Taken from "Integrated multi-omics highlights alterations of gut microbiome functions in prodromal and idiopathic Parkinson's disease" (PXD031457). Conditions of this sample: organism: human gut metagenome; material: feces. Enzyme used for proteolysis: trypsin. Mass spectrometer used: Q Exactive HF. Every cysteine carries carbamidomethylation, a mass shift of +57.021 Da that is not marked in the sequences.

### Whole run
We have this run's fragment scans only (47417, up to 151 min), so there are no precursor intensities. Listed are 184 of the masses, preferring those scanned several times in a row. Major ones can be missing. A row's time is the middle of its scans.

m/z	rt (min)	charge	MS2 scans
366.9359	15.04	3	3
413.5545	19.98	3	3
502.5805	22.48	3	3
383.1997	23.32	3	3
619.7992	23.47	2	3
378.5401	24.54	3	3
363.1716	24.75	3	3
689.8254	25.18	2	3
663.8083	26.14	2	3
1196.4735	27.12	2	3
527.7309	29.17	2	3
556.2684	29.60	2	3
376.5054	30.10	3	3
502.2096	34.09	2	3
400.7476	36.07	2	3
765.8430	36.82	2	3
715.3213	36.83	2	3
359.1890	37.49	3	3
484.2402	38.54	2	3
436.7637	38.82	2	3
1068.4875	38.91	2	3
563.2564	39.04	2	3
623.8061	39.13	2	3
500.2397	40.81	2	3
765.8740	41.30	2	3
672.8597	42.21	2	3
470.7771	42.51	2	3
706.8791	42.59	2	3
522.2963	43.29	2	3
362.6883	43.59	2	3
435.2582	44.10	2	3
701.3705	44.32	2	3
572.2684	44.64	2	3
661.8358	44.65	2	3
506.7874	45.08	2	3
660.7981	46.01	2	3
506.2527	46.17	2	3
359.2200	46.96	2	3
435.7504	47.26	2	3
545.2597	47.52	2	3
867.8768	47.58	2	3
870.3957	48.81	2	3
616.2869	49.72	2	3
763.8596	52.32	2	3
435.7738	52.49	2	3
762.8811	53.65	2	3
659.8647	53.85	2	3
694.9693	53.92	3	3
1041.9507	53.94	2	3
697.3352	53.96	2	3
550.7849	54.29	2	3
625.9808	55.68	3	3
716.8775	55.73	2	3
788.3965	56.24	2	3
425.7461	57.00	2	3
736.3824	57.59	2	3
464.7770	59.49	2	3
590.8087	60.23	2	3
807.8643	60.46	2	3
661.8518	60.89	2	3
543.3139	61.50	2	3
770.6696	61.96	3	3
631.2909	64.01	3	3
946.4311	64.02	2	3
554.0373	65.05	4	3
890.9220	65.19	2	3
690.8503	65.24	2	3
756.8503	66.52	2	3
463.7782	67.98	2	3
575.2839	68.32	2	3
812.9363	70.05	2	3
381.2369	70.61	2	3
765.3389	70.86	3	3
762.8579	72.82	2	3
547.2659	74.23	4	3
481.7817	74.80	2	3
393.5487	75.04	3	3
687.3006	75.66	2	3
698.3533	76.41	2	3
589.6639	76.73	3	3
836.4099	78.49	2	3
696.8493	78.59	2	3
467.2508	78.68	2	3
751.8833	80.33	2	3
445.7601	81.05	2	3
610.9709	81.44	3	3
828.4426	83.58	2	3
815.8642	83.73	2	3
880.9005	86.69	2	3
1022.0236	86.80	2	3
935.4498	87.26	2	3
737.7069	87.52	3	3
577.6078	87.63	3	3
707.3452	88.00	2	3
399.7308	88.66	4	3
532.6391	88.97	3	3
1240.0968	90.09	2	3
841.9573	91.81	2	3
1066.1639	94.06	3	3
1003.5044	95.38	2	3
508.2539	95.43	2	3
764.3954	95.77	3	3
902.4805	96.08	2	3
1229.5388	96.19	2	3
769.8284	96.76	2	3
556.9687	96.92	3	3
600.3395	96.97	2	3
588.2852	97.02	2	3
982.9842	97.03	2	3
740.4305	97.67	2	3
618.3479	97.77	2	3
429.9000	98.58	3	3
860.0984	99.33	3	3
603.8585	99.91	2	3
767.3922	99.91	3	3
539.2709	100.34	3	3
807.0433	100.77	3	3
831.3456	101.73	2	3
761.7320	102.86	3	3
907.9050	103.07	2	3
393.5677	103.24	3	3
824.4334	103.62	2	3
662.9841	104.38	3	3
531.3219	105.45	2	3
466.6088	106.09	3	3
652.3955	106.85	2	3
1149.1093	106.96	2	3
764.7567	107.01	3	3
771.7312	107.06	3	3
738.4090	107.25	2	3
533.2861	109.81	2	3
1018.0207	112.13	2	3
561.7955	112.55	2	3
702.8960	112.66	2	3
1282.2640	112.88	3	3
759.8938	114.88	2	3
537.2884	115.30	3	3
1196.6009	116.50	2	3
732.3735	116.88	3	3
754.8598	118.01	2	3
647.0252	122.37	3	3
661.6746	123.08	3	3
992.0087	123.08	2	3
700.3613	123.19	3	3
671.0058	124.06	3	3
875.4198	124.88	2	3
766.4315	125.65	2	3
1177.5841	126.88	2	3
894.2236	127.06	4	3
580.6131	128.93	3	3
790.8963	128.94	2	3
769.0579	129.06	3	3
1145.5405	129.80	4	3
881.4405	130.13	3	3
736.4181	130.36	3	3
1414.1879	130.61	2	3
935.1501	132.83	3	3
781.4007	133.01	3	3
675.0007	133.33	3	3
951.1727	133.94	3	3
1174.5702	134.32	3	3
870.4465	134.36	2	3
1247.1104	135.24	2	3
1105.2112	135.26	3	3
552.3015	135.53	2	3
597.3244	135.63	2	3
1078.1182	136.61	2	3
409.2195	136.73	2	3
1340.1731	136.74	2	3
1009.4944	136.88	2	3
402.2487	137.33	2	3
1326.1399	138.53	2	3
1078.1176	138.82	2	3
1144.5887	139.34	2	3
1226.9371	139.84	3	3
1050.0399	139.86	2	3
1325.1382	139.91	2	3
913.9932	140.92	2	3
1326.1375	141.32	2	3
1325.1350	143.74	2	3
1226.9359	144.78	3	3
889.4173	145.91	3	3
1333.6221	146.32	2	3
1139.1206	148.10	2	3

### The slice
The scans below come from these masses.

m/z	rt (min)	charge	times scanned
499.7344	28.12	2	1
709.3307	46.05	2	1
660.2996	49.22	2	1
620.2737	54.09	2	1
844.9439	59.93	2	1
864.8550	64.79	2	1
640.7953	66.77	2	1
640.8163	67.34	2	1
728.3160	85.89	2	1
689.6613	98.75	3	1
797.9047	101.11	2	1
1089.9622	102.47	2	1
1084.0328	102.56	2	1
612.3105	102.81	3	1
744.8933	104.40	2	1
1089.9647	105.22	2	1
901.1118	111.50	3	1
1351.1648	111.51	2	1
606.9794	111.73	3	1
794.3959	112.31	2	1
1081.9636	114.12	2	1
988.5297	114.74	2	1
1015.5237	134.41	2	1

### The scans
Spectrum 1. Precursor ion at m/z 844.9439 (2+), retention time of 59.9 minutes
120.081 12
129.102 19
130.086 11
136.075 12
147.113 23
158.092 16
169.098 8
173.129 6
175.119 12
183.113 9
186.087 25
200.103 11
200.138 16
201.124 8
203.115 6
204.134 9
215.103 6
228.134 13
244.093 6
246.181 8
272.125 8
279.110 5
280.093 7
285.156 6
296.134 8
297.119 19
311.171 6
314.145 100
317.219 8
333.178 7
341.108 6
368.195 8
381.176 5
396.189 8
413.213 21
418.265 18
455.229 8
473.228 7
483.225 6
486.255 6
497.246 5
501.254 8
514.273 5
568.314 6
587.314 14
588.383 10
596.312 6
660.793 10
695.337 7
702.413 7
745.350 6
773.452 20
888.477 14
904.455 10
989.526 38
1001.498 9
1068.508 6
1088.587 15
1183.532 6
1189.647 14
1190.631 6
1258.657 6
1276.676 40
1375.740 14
What each peak is: y1 = 147.113, y2 = 246.181, y3 = 317.219, y4 = 418.265, y7 = 702.413, y8 = 773.452, y9 = 888.477, y10 = 989.526, y11 = 1088.587, y12 = 1189.647, y13 = 1276.676, y14 = 1375.740, b2 = 186.087, b3 = 314.145, b4 = 413.213, y1-H2O = 129.102, y1-NH3 = 130.086, y10-H2O^2+ = 486.255, y13-H2O = 1258.657, b3-H2O = 296.134, b3-NH3 = 297.119, b4-NH3 = 396.189, a2 = 158.092, TV-CO internal = 173.129, TV-H2O internal = 183.113, AQ internal = 200.103, QV-CO internal = 200.138, TV internal = 201.124, QV internal = 228.134, NGL internal = 285.156
Top candidate: NAQVSTVTDANGLTAVK
Estimated confidence: 0.99
Other possibilities: n/a

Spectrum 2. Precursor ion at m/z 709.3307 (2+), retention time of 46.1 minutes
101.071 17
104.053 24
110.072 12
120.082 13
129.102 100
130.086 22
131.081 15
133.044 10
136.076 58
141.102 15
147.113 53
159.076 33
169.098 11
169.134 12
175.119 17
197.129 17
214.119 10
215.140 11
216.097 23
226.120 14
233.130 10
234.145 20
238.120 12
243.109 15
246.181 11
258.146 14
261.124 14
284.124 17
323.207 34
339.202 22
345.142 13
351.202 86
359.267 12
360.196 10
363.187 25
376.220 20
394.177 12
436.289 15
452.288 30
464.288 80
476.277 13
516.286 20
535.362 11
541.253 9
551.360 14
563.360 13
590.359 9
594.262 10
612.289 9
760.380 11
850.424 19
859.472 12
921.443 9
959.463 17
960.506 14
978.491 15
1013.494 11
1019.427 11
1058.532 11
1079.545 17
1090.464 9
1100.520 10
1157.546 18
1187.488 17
What each peak is: y1 = 147.113, y2 = 234.145, y3 = 394.177, y4 = 541.253, y5 = 612.289, y8 = 1019.427, y9 = 1090.464, y10 = 1187.488, y10^2+ = 594.262, y1-H2O = 129.102, y1-NH3 = 130.086, imm. F = 120.082, imm. C(cam) = 133.044, imm. Y = 136.076
Top candidate: KTPADYEAFCSK via the M+1 peak
Estimated confidence: 0.99
Other possibilities: n/a

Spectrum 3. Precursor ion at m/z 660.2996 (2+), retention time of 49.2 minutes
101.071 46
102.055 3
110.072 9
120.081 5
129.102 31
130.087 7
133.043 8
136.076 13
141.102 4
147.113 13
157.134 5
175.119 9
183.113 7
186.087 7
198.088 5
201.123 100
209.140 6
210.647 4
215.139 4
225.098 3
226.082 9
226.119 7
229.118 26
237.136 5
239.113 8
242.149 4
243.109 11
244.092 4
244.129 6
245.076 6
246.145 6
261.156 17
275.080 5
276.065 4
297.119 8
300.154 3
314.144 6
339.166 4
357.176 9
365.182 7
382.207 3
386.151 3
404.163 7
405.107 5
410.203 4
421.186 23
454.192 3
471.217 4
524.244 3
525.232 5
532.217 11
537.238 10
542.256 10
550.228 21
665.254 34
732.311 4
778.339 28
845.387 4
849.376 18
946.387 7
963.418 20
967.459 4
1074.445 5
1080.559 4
What each peak is: y1 = 147.113, y2 = 261.156, y3 = 421.186, y4 = 550.228, y5 = 665.254, y6 = 778.339, y7 = 849.376, y8 = 963.418, b2 = 229.118, b3 = 357.176, b4 = 471.217, b5 = 542.256, y1-H2O = 129.102, y1-NH3 = 130.087, y2-NH3 = 244.129, y3-NH3 = 404.163, y4-H2O = 532.217, y8-NH3 = 946.387, y9-NH3 = 1074.445, y9-H2O^2+ = 537.238, b3-H2O = 339.166, b4-NH3 = 454.192, b5-H2O = 524.244, b5-NH3 = 525.232, a2 = 201.123, NA internal = 186.087, LQ internal = 242.149, QN internal = 243.109, DE internal = 245.076, CN internal = 275.080, ALD internal = 300.154, QNA internal = 314.144, DEC internal = 405.107, imm. Q = 101.071, imm. E = 102.055, imm. C(cam) = 133.043
Top candidate: DLQNALDECNK
Estimated confidence: 0.99
Other possibilities: n/a

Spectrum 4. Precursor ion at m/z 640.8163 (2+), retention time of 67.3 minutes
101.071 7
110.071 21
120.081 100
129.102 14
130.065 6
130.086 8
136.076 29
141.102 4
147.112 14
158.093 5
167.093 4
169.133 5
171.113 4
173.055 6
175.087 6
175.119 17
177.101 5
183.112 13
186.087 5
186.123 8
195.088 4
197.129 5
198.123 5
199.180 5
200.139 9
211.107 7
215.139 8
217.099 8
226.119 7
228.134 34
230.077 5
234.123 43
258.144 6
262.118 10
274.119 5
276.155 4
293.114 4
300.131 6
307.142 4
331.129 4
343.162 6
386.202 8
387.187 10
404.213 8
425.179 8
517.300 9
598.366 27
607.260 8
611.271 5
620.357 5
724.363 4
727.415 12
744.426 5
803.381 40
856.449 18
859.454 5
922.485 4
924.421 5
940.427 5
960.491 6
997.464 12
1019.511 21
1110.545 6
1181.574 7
What each peak is: y1 = 175.119, y5 = 598.366, y6 = 727.415, y7 = 856.449, y8 = 1019.511, b2 = 262.118, b3 = 425.179, y1-NH3 = 158.093, a2 = 234.123, PV-CO internal = 169.133, PV internal = 197.129, NI-CO internal = 200.139, NI internal = 228.134, YE internal = 293.114, imm. F = 120.081, imm. Y = 136.076
Top candidate: NFYEEPVNIR
Estimated confidence: 0.98
Other possibilities: n/a

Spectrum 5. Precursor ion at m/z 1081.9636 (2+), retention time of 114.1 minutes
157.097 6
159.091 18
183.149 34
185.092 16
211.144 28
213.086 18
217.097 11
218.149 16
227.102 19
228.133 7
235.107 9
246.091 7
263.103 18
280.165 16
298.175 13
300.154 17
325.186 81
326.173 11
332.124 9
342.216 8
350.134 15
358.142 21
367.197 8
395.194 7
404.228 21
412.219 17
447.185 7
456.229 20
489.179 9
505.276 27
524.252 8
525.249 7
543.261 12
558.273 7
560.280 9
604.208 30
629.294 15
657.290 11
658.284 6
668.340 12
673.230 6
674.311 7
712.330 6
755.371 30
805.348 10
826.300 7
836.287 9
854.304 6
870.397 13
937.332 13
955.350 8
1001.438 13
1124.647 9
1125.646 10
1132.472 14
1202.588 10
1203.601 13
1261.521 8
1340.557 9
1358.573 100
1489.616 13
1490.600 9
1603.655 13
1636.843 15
What each peak is: y2 = 218.149, y3 = 404.228, y4 = 505.276, y5 = 668.340, y6 = 755.371, y7 = 870.397, y8 = 1001.438, y9 = 1132.472, y10 = 1261.521, y11 = 1358.573, y12 = 1489.616, y13 = 1603.655, b2 = 263.103, b3 = 350.134, b4 = 447.185, b6 = 674.311, b7 = 805.348, y11-H2O = 1340.557, b3-H2O = 332.124, b6-NH3 = 657.290, a2 = 235.107, SP-CO internal = 157.097, PL-CO internal = 183.149, SP internal = 185.092, PL internal = 211.144, PE internal = 227.102, LN internal = 228.133, NM internal = 246.091, SPL-H2O internal = 280.165, SPL internal = 298.175, PLN internal = 325.186, MPE internal = 358.142, SPLN internal = 412.219, PLNM internal = 456.229, MPEM internal = 489.179, PEMMD internal = 604.208, imm. W = 159.091
Top candidate: FDSPLNMPEMMDSYTWAK
Estimated confidence: 0.99
Other possibilities: n/a

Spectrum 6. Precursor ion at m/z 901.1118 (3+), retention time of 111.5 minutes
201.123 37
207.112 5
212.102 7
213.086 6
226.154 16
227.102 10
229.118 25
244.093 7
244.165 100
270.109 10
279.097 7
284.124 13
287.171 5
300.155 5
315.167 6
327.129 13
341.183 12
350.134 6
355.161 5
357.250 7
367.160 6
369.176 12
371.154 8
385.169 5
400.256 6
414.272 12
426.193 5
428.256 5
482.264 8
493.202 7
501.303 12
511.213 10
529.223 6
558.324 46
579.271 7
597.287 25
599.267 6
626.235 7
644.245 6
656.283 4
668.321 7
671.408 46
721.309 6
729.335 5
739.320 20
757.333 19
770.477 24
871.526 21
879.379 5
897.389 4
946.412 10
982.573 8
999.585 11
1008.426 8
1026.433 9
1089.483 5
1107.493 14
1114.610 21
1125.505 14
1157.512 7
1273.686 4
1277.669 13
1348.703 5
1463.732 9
What each peak is: y2 = 244.165, y3 = 357.250, y4 = 414.272, y5 = 501.303, y6 = 558.324, y7 = 671.408, y8 = 770.477, y9 = 871.526, y10 = 999.585, y11 = 1114.610, y12 = 1277.669, y13 = 1348.703, y14 = 1463.732, b2 = 229.118, b6 = 599.267, b7 = 656.283, b8 = 757.333, b11 = 1026.433, b12 = 1125.505, y2-H2O = 226.154, b4-H2O = 355.161, b8-H2O = 739.320, b11-H2O = 1008.426, b12-H2O = 1107.493, a2 = 201.123, PD internal = 213.086, PE internal = 227.102, DQ internal = 244.093, PDG internal = 270.109, YD internal = 279.097, GPE internal = 284.124, IDA internal = 300.155, LGSG internal = 315.167, DAY internal = 350.134, PDGV internal = 369.176, SGPE internal = 371.154, PEGT internal = 385.169, PDGVI internal = 482.264, PDGVID internal = 597.287
Top candidate: DISGPEGTPDGVIDAYDQTVLGSGLPK
Estimated confidence: 0.99
Other possibilities: n/a

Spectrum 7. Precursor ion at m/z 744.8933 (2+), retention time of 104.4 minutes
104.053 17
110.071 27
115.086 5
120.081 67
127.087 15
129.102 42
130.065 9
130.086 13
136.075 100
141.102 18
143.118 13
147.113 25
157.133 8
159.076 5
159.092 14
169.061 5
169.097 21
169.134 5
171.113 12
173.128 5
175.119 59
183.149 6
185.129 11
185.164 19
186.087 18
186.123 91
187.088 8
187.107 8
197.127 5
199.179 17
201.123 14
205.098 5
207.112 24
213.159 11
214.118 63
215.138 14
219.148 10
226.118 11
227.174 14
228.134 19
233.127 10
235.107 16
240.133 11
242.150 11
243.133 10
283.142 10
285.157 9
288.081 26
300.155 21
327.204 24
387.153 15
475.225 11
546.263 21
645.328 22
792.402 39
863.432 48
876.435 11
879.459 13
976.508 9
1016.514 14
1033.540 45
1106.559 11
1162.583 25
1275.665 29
What each peak is: y1 = 175.119, y4 = 475.225, y5 = 546.263, y6 = 645.328, y7 = 792.402, y8 = 863.432, y10 = 1033.540, y11 = 1162.583, y12 = 1275.665, b2 = 214.118, b3 = 327.204, y10-NH3 = 1016.514, a2 = 186.123, GL-CO internal = 143.118, LA-CO internal = 157.133, GL internal = 171.113, LA internal = 185.129, VL-CO internal = 185.164, AN internal = 186.087, VL internal = 213.159, LE-CO internal = 215.138, GLA internal = 242.150, LE internal = 243.133, LEG internal = 300.155, imm. F = 120.081
Top candidate: NVLEGLAFVAANDR
Estimated confidence: 0.99
Other possibilities: n/a

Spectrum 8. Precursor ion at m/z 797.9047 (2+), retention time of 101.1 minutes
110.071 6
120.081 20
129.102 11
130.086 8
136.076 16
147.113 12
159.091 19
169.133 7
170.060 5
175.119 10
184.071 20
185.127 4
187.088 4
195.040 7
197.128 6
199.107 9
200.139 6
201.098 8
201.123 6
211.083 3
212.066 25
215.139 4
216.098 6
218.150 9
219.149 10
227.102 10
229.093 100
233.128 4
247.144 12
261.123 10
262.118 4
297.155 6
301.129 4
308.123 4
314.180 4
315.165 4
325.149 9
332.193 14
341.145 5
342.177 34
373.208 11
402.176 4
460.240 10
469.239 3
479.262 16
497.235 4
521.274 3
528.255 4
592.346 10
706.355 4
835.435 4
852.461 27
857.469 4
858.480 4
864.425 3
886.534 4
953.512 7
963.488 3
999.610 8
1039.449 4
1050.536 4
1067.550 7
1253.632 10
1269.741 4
What each peak is: y1 = 147.113, y2 = 218.150, y3 = 332.193, y4 = 479.262, y5 = 592.346, y7 = 852.461, y8 = 953.512, y9 = 1067.550, y10 = 1253.632, b2 = 229.093, b3 = 342.177, b4 = 528.255, y1-H2O = 129.102, y1-NH3 = 130.086, y2-H2O = 200.139, y2-NH3 = 201.123, y3-NH3 = 315.165, y7-NH3 = 835.435, b2-H2O = 211.083, b2-NH3 = 212.066, b3-NH3 = 325.149, a2 = 201.098, a3 = 314.180, TP internal = 199.107, NT internal = 216.098, PY-CO internal = 233.128, PY internal = 261.123, FN internal = 262.118, WN internal = 301.129, WNT internal = 402.176, PYLF internal = 521.274, PYLFNA internal = 706.355, imm. F = 120.081, imm. Y = 136.076, imm. W = 159.091
Top candidate: NNIWNTPYLFNAK
Estimated confidence: 0.99
Other possibilities: n/a

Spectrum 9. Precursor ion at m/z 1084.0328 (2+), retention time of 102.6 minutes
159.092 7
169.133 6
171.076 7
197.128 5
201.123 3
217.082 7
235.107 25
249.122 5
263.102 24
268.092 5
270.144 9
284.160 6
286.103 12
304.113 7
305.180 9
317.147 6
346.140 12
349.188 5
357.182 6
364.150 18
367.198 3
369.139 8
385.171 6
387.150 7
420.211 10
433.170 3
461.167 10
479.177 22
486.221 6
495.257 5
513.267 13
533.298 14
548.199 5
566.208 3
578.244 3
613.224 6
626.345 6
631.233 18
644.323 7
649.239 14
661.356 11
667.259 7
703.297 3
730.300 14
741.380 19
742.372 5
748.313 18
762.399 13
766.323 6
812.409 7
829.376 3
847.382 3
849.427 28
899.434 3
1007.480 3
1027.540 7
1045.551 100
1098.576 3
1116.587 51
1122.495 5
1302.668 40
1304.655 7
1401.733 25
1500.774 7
What each peak is: y3 = 305.180, y4 = 420.211, y5 = 533.298, y6 = 661.356, y7 = 762.399, y8 = 849.427, y10 = 1045.551, y11 = 1116.587, y12 = 1302.668, y13 = 1401.733, b2 = 263.102, b3 = 364.150, b4 = 479.177, b5 = 566.208, b6 = 667.259, b7 = 766.323, y2-NH3 = 201.123, y6-NH3 = 644.323, y10-H2O = 1027.540, y11-H2O = 1098.576, b3-H2O = 346.140, b4-H2O = 461.167, b5-H2O = 548.199, b6-H2O = 649.239, b7-H2O = 748.313, b8-H2O = 847.382, a2 = 235.107, PV-CO internal = 169.133, PV internal = 197.128, TD internal = 217.082, FT internal = 249.122, PVS internal = 284.160, TDS-H2O internal = 286.103, TDS internal = 304.113, STQ internal = 317.147, PVSTQ internal = 513.267, imm. W = 159.092
Top candidate: DFTDSTVVWAPVSTQLDSAK
Estimated confidence: 0.99
Other possibilities: n/a

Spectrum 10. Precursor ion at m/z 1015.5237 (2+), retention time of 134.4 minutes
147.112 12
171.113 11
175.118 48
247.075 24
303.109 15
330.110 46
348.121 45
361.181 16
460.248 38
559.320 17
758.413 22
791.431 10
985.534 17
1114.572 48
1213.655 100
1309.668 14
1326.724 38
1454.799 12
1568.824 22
What each peak is: y1 = 175.118, y3 = 361.181, y4 = 460.248, y5 = 559.320, y7 = 758.413, y9 = 985.534, y10 = 1114.572, y11 = 1213.655, y12 = 1326.724, y13 = 1454.799, y14 = 1568.824, b2 = 247.075, b3 = 348.121, b3-H2O = 330.110, VA internal = 171.113
Top candidate: DMTLNQIVENIAQVVADR via the M+1 peak
Estimated confidence: 0.99
Other possibilities: n/a

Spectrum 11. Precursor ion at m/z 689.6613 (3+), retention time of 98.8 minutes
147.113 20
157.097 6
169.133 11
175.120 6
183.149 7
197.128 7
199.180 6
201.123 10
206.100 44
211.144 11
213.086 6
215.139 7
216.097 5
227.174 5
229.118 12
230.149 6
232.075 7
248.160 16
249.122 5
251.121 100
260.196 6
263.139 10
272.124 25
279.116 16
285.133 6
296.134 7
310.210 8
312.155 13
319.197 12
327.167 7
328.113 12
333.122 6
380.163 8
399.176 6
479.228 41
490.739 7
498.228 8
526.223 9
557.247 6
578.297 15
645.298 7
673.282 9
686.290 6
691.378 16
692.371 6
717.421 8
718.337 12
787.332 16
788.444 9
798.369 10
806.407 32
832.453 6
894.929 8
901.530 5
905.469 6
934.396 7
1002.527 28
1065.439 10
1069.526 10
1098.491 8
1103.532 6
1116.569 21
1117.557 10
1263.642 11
What each peak is: y1 = 147.113, y2 = 248.160, y3 = 319.197, y4 = 479.228, y5 = 578.297, y6 = 691.378, y7 = 806.407, y8 = 905.469, y9 = 1002.527, y10 = 1116.569, y11 = 1263.642, y16^2+ = 894.929, b2 = 279.116, b3 = 380.163, b9 = 1065.439, y2-H2O = 230.149, a2 = 251.121, PV-CO internal = 169.133, PV internal = 197.128, DL-CO internal = 201.123, DL internal = 229.118, CA internal = 232.075, FT internal = 249.122, HF internal = 285.133, GTH internal = 296.134, PVD internal = 312.155, CAT internal = 333.122, HFN internal = 399.176
Top candidate: MFTEGTHFNPVDLVCATK
Estimated confidence: 0.99
Other possibilities: n/a

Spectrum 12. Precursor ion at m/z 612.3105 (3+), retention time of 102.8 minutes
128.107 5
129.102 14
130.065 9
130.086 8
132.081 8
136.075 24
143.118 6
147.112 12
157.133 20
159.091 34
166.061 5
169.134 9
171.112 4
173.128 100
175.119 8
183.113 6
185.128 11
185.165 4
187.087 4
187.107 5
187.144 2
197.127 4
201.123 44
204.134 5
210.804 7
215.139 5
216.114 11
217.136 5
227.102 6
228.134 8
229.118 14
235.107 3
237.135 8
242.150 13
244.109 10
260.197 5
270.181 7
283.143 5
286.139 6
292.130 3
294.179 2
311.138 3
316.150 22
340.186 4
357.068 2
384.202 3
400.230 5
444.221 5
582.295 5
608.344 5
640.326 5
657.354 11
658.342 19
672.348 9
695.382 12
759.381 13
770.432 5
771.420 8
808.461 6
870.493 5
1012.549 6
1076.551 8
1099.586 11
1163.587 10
What each peak is: y1 = 147.112, y2 = 260.197, y10^2+ = 582.295, b2 = 201.123, b3 = 316.150, b6 = 672.348, b7 = 759.381, b10 = 1076.551, b11 = 1163.587, y1-H2O = 129.102, y1-NH3 = 130.086, y6-CH4SO = 695.382, y10-CH4SO = 1099.586, b2-H2O = 183.113, a2 = 173.128, LG-CO internal = 143.118, LG internal = 171.112, GW-CO internal = 216.114, ID internal = 229.118, GW internal = 244.109, DLG internal = 286.139, SGF internal = 292.130, LGWS internal = 444.221, imm. W = 159.091
Top candidate: SIDLGWSGFISHQM[Oxidation]LK
Estimated confidence: 0.99
Other possibilities: n/a

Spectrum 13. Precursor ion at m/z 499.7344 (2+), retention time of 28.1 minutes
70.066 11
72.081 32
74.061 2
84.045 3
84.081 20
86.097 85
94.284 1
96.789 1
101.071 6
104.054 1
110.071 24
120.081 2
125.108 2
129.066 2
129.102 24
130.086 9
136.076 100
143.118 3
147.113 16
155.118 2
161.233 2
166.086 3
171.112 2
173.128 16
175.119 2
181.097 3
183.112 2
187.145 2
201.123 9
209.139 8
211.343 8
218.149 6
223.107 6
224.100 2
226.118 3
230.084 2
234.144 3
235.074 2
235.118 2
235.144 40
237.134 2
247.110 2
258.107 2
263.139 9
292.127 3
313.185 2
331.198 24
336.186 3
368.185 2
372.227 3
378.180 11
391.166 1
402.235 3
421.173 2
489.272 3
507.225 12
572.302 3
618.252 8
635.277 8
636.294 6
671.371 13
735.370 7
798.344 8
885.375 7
What each peak is: y1 = 147.113, y2 = 218.149, y3 = 378.180, y4 = 507.225, y5 = 635.277, y6 = 798.344, y7 = 885.375, b2 = 201.123, y1-H2O = 129.102, y1-NH3 = 130.086, y5-NH3 = 618.252, y6-NH3^2+ = 391.166, b2-H2O = 183.112, a2 = 173.128, QE internal = 258.107, YQ internal = 292.127, YQE internal = 421.173, imm. E-H2O = 84.045, imm. K-NH3 = 84.081, imm. L/I = 86.097, imm. Q = 101.071, imm. Y = 136.076
Top candidate: LSYQECAK
Estimated confidence: 0.99
Other possibilities: n/a

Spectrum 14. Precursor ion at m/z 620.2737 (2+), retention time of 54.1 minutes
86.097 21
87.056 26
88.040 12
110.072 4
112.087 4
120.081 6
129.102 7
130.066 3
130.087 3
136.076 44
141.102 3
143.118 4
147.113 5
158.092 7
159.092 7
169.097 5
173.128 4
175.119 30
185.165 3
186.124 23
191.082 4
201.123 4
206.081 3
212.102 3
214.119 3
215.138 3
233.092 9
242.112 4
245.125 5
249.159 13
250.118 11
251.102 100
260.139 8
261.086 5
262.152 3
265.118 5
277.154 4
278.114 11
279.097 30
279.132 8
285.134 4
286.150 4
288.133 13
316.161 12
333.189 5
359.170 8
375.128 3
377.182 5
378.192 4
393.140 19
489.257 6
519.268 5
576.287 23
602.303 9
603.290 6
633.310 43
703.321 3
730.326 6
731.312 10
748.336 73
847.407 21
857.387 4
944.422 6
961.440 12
What each peak is: y1 = 175.119, y4 = 489.257, y5 = 576.287, y6 = 633.310, y7 = 748.336, y8 = 847.407, y9 = 961.440, b2 = 279.097, b3 = 393.140, y1-NH3 = 158.092, y3-NH3 = 286.150, y7-H2O = 730.326, y7-NH3 = 731.312, y9-NH3 = 944.422, b2-H2O = 261.086, b3-H2O = 375.128, a1 = 88.040, a2 = 251.102, NV-CO internal = 186.124, NV internal = 214.119, YN-CO internal = 250.118, YN internal = 278.114, YNV internal = 377.182, imm. N = 87.056, imm. R-NH3 = 112.087, imm. Y = 136.076, imm. W = 159.092
Top candidate: DYNVN[Deamidated]GSWGAR
Estimated confidence: 0.99
Other possibilities: n/a

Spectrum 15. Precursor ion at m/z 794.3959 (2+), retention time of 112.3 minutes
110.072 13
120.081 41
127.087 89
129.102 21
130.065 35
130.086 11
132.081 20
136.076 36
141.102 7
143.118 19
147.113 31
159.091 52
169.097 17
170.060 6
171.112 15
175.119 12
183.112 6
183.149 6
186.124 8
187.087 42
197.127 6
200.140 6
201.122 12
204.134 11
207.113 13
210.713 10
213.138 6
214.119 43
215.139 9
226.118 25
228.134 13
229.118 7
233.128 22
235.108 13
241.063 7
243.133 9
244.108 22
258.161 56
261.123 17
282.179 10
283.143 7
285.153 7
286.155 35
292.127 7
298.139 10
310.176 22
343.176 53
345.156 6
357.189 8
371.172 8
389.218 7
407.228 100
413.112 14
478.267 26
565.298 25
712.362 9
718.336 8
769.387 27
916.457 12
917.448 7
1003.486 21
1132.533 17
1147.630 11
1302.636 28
What each peak is: y1 = 147.113, y2 = 310.176, y3 = 407.228, y4 = 478.267, y5 = 565.298, y6 = 712.362, y7 = 769.387, y8 = 916.457, y9 = 1003.486, y10 = 1132.533, y12 = 1302.636, b2 = 286.155, b3 = 343.176, y1-H2O = 129.102, y1-NH3 = 130.086, y3-H2O = 389.218, a2 = 258.161, AP-CO internal = 141.102, GL-CO internal = 143.118, AP internal = 169.097, GL internal = 171.112, SF-CO internal = 207.113, LE-CO internal = 215.139, PY-CO internal = 233.128, SF internal = 235.108, LE internal = 243.133, WG internal = 244.108, PY internal = 261.123, SFG internal = 292.127, WGL internal = 357.189, imm. F = 120.081, imm. Y = 136.076, imm. W = 159.091
Top candidate: VWGLESFGFSAPYK
Estimated confidence: 0.99
Other possibilities: n/a

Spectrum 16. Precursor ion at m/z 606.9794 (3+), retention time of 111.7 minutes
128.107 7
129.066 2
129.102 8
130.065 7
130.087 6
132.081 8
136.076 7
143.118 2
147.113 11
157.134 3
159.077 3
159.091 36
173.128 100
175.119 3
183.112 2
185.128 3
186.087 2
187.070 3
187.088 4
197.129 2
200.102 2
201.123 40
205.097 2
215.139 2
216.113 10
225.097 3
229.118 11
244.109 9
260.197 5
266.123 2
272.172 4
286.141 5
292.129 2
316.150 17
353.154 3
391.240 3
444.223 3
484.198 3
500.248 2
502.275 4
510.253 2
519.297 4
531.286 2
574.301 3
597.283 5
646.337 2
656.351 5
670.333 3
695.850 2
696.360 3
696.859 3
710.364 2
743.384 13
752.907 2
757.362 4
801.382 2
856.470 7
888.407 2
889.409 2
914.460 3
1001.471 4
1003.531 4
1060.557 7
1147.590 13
Against scan 12, this peptide measures about 15.99 Da lighter. The peaks in common include that scan's b2, b3, y1 and y2. Moved by the same mass, divided by the ion's charge: that scan's y10^2+ to 574.301.
What each peak is: y1 = 147.113, y2 = 260.197, y3 = 391.240, y4 = 519.297, y5 = 656.351, y6 = 743.384, y7 = 856.470, y8 = 1003.531, y8^2+ = 502.275, y9 = 1060.557, y10 = 1147.590, y10^2+ = 574.301, y12^2+ = 695.850, b2 = 201.123, b3 = 316.150, y1-H2O = 129.102, y1-NH3 = 130.087, y14-NH3^2+ = 801.382, b2-H2O = 183.112, a2 = 173.128, GF internal = 205.097, GW-CO internal = 216.113, SH internal = 225.097, ID internal = 229.118, GW internal = 244.109, HQ internal = 266.123, DLG internal = 286.141, SGF internal = 292.129, SHQ internal = 353.154, LGWS internal = 444.223, SHQM internal = 484.198, HQML internal = 510.253, imm. W = 159.091
Top candidate: SIDLGWSGFISHQMLK
Estimated confidence: 0.99
Other possibilities: n/a

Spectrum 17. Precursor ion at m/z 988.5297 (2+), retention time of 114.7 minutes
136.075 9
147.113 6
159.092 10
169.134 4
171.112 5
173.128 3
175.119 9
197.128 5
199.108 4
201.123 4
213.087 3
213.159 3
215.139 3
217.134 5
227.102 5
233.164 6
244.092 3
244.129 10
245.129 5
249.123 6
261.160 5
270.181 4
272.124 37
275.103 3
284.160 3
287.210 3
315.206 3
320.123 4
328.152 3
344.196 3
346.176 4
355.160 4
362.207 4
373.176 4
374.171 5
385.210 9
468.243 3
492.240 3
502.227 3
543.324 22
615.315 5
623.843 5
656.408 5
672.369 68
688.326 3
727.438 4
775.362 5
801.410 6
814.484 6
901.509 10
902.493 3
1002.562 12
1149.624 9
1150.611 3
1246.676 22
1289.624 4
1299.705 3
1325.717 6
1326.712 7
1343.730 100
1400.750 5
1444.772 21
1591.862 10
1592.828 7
What each peak is: y1 = 175.119, y5 = 543.324, y6 = 656.408, y7 = 727.438, y8 = 814.484, y9 = 901.509, y10 = 1002.562, y11 = 1149.624, y12 = 1246.676, y12^2+ = 623.843, y13 = 1343.730, y13^2+ = 672.369, y14 = 1444.772, b3 = 272.124, b4 = 385.210, y13-H2O = 1325.717, y13-NH3 = 1326.712, b6-H2O = 615.315, a3 = 244.129, GI internal = 171.112, IT-H2O internal = 197.128, TP internal = 199.108, VL internal = 213.159, IT internal = 215.139, PF-CO internal = 217.134, LF-CO internal = 233.164, PF internal = 245.129, FT internal = 249.123, LF internal = 261.160, GVL internal = 270.181, LFT-H2O internal = 344.196, FTP internal = 346.176, LFT internal = 362.207
Top candidate: DGVLFTPPFTSSALPGITR
Estimated confidence: 0.99
Other possibilities: n/a

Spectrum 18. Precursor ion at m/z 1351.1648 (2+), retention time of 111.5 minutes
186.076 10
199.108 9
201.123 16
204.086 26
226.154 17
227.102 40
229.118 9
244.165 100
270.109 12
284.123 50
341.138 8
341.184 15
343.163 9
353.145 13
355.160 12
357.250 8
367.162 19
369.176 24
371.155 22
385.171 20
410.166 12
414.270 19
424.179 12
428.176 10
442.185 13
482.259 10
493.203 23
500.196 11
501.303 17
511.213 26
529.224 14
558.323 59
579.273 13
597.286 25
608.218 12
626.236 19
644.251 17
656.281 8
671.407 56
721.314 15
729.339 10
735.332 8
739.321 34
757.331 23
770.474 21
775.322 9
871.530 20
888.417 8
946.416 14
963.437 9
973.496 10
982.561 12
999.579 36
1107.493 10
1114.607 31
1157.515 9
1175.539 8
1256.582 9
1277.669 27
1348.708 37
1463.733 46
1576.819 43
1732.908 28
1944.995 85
The same neutral mass as scan 6, in a different charge state and at about the same time. Shared peaks include that scan's y7, y8, y9, y10, y11, y12, y13 and y14.
What each peak is: y2 = 244.165, y3 = 357.250, y4 = 414.270, y5 = 501.303, y6 = 558.323, y7 = 671.407, y8 = 770.474, y9 = 871.530, y10 = 999.579, y11 = 1114.607, y12 = 1277.669, y13 = 1348.708, y14 = 1463.733, y15 = 1576.819, y17 = 1732.908, y19 = 1944.995, b2 = 229.118, b7 = 656.281, b8 = 757.331, y2-H2O = 226.154, y10-NH3 = 982.561, b4-H2O = 355.160, b8-H2O = 739.321, b12-H2O = 1107.493, a2 = 201.123, a8 = 729.339, TP internal = 199.108, PE internal = 227.102, PDG internal = 270.109, GPE internal = 284.123, PDGV internal = 369.176, SGPE internal = 371.155, PEGT internal = 385.171, PDGVI internal = 482.259, PDGVID internal = 597.286
Top candidate: DISGPEGTPDGVIDAYDQTVLGSGLPK
Estimated confidence: 0.99
Other possibilities: n/a

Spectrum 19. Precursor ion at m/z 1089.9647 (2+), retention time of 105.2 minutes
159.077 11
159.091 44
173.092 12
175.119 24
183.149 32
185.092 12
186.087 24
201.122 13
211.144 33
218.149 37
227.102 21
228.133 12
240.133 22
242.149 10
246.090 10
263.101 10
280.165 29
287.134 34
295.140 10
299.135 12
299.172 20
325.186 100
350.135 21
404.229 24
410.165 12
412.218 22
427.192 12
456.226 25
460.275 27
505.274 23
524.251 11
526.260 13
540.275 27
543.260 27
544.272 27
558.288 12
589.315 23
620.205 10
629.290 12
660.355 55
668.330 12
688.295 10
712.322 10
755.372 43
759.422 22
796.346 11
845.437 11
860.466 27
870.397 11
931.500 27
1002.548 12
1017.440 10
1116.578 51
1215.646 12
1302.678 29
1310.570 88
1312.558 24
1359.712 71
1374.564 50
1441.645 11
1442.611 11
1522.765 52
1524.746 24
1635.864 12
Against scan 5, the neutral mass is about 16.00 Da heavier. Recurring here: scan 5's b2, b3, y2, y3, y4, y5, y6 and y7. Shifted by that mass: scan 5's y8 to 1017.440, y11 to 1374.564.
What each peak is: y2 = 218.149, y3 = 404.229, y4 = 505.274, y5 = 668.330, y6 = 755.372, y7 = 870.397, y8 = 1017.440, y11 = 1374.564, b2 = 263.101, b3 = 350.135, y2-NH3 = 201.122, y11-CH4SO = 1310.570, imm. W = 159.091
Top candidate: FDSPLNMPEMM[Oxidation]DSYTWAK
Estimated confidence: 0.80
Other possibilities: FDSPLNMPEM[Oxidation]MDSYTWAK, probability 0.15
The peaks do not settle the modification site.
Likely interfering peptide: VSATGQLYGSVNAATVAEELAK (2+), giving y4 = 460.275, b6 = 544.272, y5 = 589.315, y6 = 660.355, y7 = 759.422, y8 = 860.466, y10 = 1002.548, y14 = 1359.712, y15 = 1522.765, y16 = 1635.864

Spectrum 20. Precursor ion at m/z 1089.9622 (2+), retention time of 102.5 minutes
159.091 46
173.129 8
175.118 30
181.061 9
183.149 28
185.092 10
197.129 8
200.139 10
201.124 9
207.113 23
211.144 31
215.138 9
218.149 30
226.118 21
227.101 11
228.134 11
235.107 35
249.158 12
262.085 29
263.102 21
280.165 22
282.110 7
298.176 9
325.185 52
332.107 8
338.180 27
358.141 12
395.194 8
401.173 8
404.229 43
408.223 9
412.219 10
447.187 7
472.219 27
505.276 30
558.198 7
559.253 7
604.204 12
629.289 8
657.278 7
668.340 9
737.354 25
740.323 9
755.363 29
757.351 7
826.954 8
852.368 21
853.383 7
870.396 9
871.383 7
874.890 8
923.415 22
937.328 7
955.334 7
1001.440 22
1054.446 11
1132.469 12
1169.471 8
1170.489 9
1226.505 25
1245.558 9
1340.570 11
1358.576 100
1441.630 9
Relative to scan 5, the neutral mass is about 16.00 Da heavier. Shared peaks include that scan's y3, y4, y5, y6, y7, y8, y9 and y11.
What each peak is: y2 = 218.149, y3 = 404.229, y4 = 505.276, y5 = 668.340, y6 = 755.363, y7 = 870.396, y8 = 1001.440, y9 = 1132.469, y11 = 1358.576, b2 = 263.102, b4 = 447.187, y2-H2O = 200.139, y2-NH3 = 201.124, y6-H2O = 737.354, y11-H2O = 1340.570, b6-NH3 = 657.278, b7-CH4SO = 757.351, a2 = 235.107, PL-CO internal = 183.149, SP internal = 185.092, PL internal = 211.144, PE internal = 227.101, LN internal = 228.134, NM[Oxidation] internal = 262.085, SPL-H2O internal = 280.165, SPL internal = 298.176, PLN internal = 325.185, PEM internal = 358.141, SPLN internal = 412.219, PLNM[Oxidation] internal = 472.219, imm. W = 159.091
Top candidate: FDSPLNM[Oxidation]PEMMDSYTWAK
Estimated confidence: 0.99
Other possibilities: n/a

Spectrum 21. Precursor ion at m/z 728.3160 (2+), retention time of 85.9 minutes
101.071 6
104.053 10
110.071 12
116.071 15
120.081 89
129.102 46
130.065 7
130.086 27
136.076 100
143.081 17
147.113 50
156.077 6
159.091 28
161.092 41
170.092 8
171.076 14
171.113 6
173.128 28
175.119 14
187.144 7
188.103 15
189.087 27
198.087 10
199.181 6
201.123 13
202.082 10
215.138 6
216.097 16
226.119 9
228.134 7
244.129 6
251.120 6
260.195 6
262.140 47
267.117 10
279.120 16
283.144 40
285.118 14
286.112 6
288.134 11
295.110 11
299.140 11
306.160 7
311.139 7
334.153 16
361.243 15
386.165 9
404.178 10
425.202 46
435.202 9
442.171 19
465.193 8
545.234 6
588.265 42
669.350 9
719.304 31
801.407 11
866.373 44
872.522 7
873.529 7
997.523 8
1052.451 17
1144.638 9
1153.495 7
What each peak is: y1 = 147.113, y2 = 262.140, y3 = 425.202, y4 = 588.265, y5 = 719.304, y6 = 866.373, y7 = 1052.451, y8 = 1153.495, b2 = 189.087, b4 = 404.178, y1-H2O = 129.102, y1-NH3 = 130.086, y2-H2O = 244.129, b2-H2O = 171.076, b3-H2O = 285.118, b4-H2O = 386.165, a2 = 161.092, NT-CO internal = 188.103, NT-H2O internal = 198.087, SN internal = 202.082, NT internal = 216.097, MY-CO internal = 267.117, TW internal = 288.134, MY internal = 295.110, WF-CO internal = 306.160, WF internal = 334.153, TWF internal = 435.202, WFM internal = 465.193, imm. M = 104.053, imm. F = 120.081, imm. Y = 136.076, imm. W = 159.091
Top candidate: TSNTWFMYYDK
Estimated confidence: 0.99
Other possibilities: n/a

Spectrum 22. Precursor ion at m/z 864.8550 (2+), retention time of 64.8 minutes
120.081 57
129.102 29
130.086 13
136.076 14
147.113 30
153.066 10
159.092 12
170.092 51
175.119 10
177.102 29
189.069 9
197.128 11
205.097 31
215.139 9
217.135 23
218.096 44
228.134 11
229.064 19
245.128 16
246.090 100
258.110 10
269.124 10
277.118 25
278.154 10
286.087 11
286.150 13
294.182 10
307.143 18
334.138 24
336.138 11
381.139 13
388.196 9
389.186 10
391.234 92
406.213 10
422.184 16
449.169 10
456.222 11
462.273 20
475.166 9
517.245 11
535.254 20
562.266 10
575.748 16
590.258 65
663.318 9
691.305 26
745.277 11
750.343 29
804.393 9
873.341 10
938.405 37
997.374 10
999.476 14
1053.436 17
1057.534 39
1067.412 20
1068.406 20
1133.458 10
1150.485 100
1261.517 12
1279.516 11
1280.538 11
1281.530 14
What each peak is: y1 = 147.113, y2 = 278.154, y3 = 406.213, y4 = 535.254, y5 = 663.318, y6 = 750.343, y8 = 938.405, y9 = 1053.436, y10 = 1150.485, y10^2+ = 575.748, y11 = 1279.516, b2 = 246.090, y1-H2O = 129.102, y1-NH3 = 130.086, y3-NH3 = 389.186, y4-H2O = 517.245, y10-NH3 = 1133.458, y11-H2O = 1261.517, b2-NH3 = 229.064, b3-NH3 = 286.087, a2 = 218.096, GF-CO internal = 177.102, MG internal = 189.069, GF internal = 205.097, QE internal = 258.110, FE internal = 277.118, GFE internal = 334.138, MGF internal = 336.138, imm. F = 120.081
Top candidate: NMGFEPDGMSQEQMK
Estimated confidence: 0.99
Other possibilities: n/a

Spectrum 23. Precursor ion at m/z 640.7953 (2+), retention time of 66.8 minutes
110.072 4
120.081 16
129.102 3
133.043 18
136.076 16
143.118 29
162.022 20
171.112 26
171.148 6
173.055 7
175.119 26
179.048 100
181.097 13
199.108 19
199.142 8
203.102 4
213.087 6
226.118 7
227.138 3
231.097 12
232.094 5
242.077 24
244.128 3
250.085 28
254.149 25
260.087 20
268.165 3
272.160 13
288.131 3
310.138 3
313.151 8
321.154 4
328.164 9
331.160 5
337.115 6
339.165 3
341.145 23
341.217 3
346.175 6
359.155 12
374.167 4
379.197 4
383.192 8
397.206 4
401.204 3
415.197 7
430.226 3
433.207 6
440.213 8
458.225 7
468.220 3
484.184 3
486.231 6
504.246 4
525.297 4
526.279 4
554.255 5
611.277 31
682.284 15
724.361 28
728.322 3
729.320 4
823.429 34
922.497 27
What each peak is: y1 = 179.048, y2 = 250.085, y3 = 337.115, y4 = 484.184, y6 = 682.284, b2 = 171.112, b3 = 272.160, b4 = 401.204, b3-H2O = 254.149, b4-H2O = 383.192, a2 = 143.118, PTF-H2O internal = 328.164, PTF internal = 346.175, PTPT internal = 397.206, PTFS internal = 433.207, PTFSA internal = 504.246, imm. F = 120.081, imm. C(cam) = 133.043
Top candidate: GITEPTPTFSAC
Estimated confidence: 0.99
Other possibilities: n/a

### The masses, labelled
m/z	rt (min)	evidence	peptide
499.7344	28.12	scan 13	LSYQECAK
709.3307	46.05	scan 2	KTPADYEAFCSK via the M+1 peak
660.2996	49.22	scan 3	DLQNALDECNK
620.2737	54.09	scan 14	DYNVN[Deamidated]GSWGAR
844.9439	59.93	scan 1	NAQVSTVTDANGLTAVK
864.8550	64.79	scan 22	NMGFEPDGMSQEQMK
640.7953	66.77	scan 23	GITEPTPTFSAC
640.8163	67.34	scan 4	NFYEEPVNIR
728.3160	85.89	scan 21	TSNTWFMYYDK
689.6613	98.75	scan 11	MFTEGTHFNPVDLVCATK
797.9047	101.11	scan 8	NNIWNTPYLFNAK
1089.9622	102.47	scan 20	FDSPLNM[Oxidation]PEMMDSYTWAK
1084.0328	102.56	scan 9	DFTDSTVVWAPVSTQLDSAK
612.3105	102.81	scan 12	SIDLGWSGFISHQM[Oxidation]LK
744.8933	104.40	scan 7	NVLEGLAFVAANDR
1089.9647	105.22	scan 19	FDSPLNMPEMM[Oxidation]DSYTWAK (site uncertain)
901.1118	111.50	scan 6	DISGPEGTPDGVIDAYDQTVLGSGLPK
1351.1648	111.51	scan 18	DISGPEGTPDGVIDAYDQTVLGSGLPK
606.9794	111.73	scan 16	SIDLGWSGFISHQMLK
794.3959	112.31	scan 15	VWGLESFGFSAPYK
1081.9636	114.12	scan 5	FDSPLNMPEMMDSYTWAK
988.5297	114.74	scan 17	DGVLFTPPFTSSALPGITR
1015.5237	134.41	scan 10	DMTLNQIVENIAQVVADR via the M+1 peak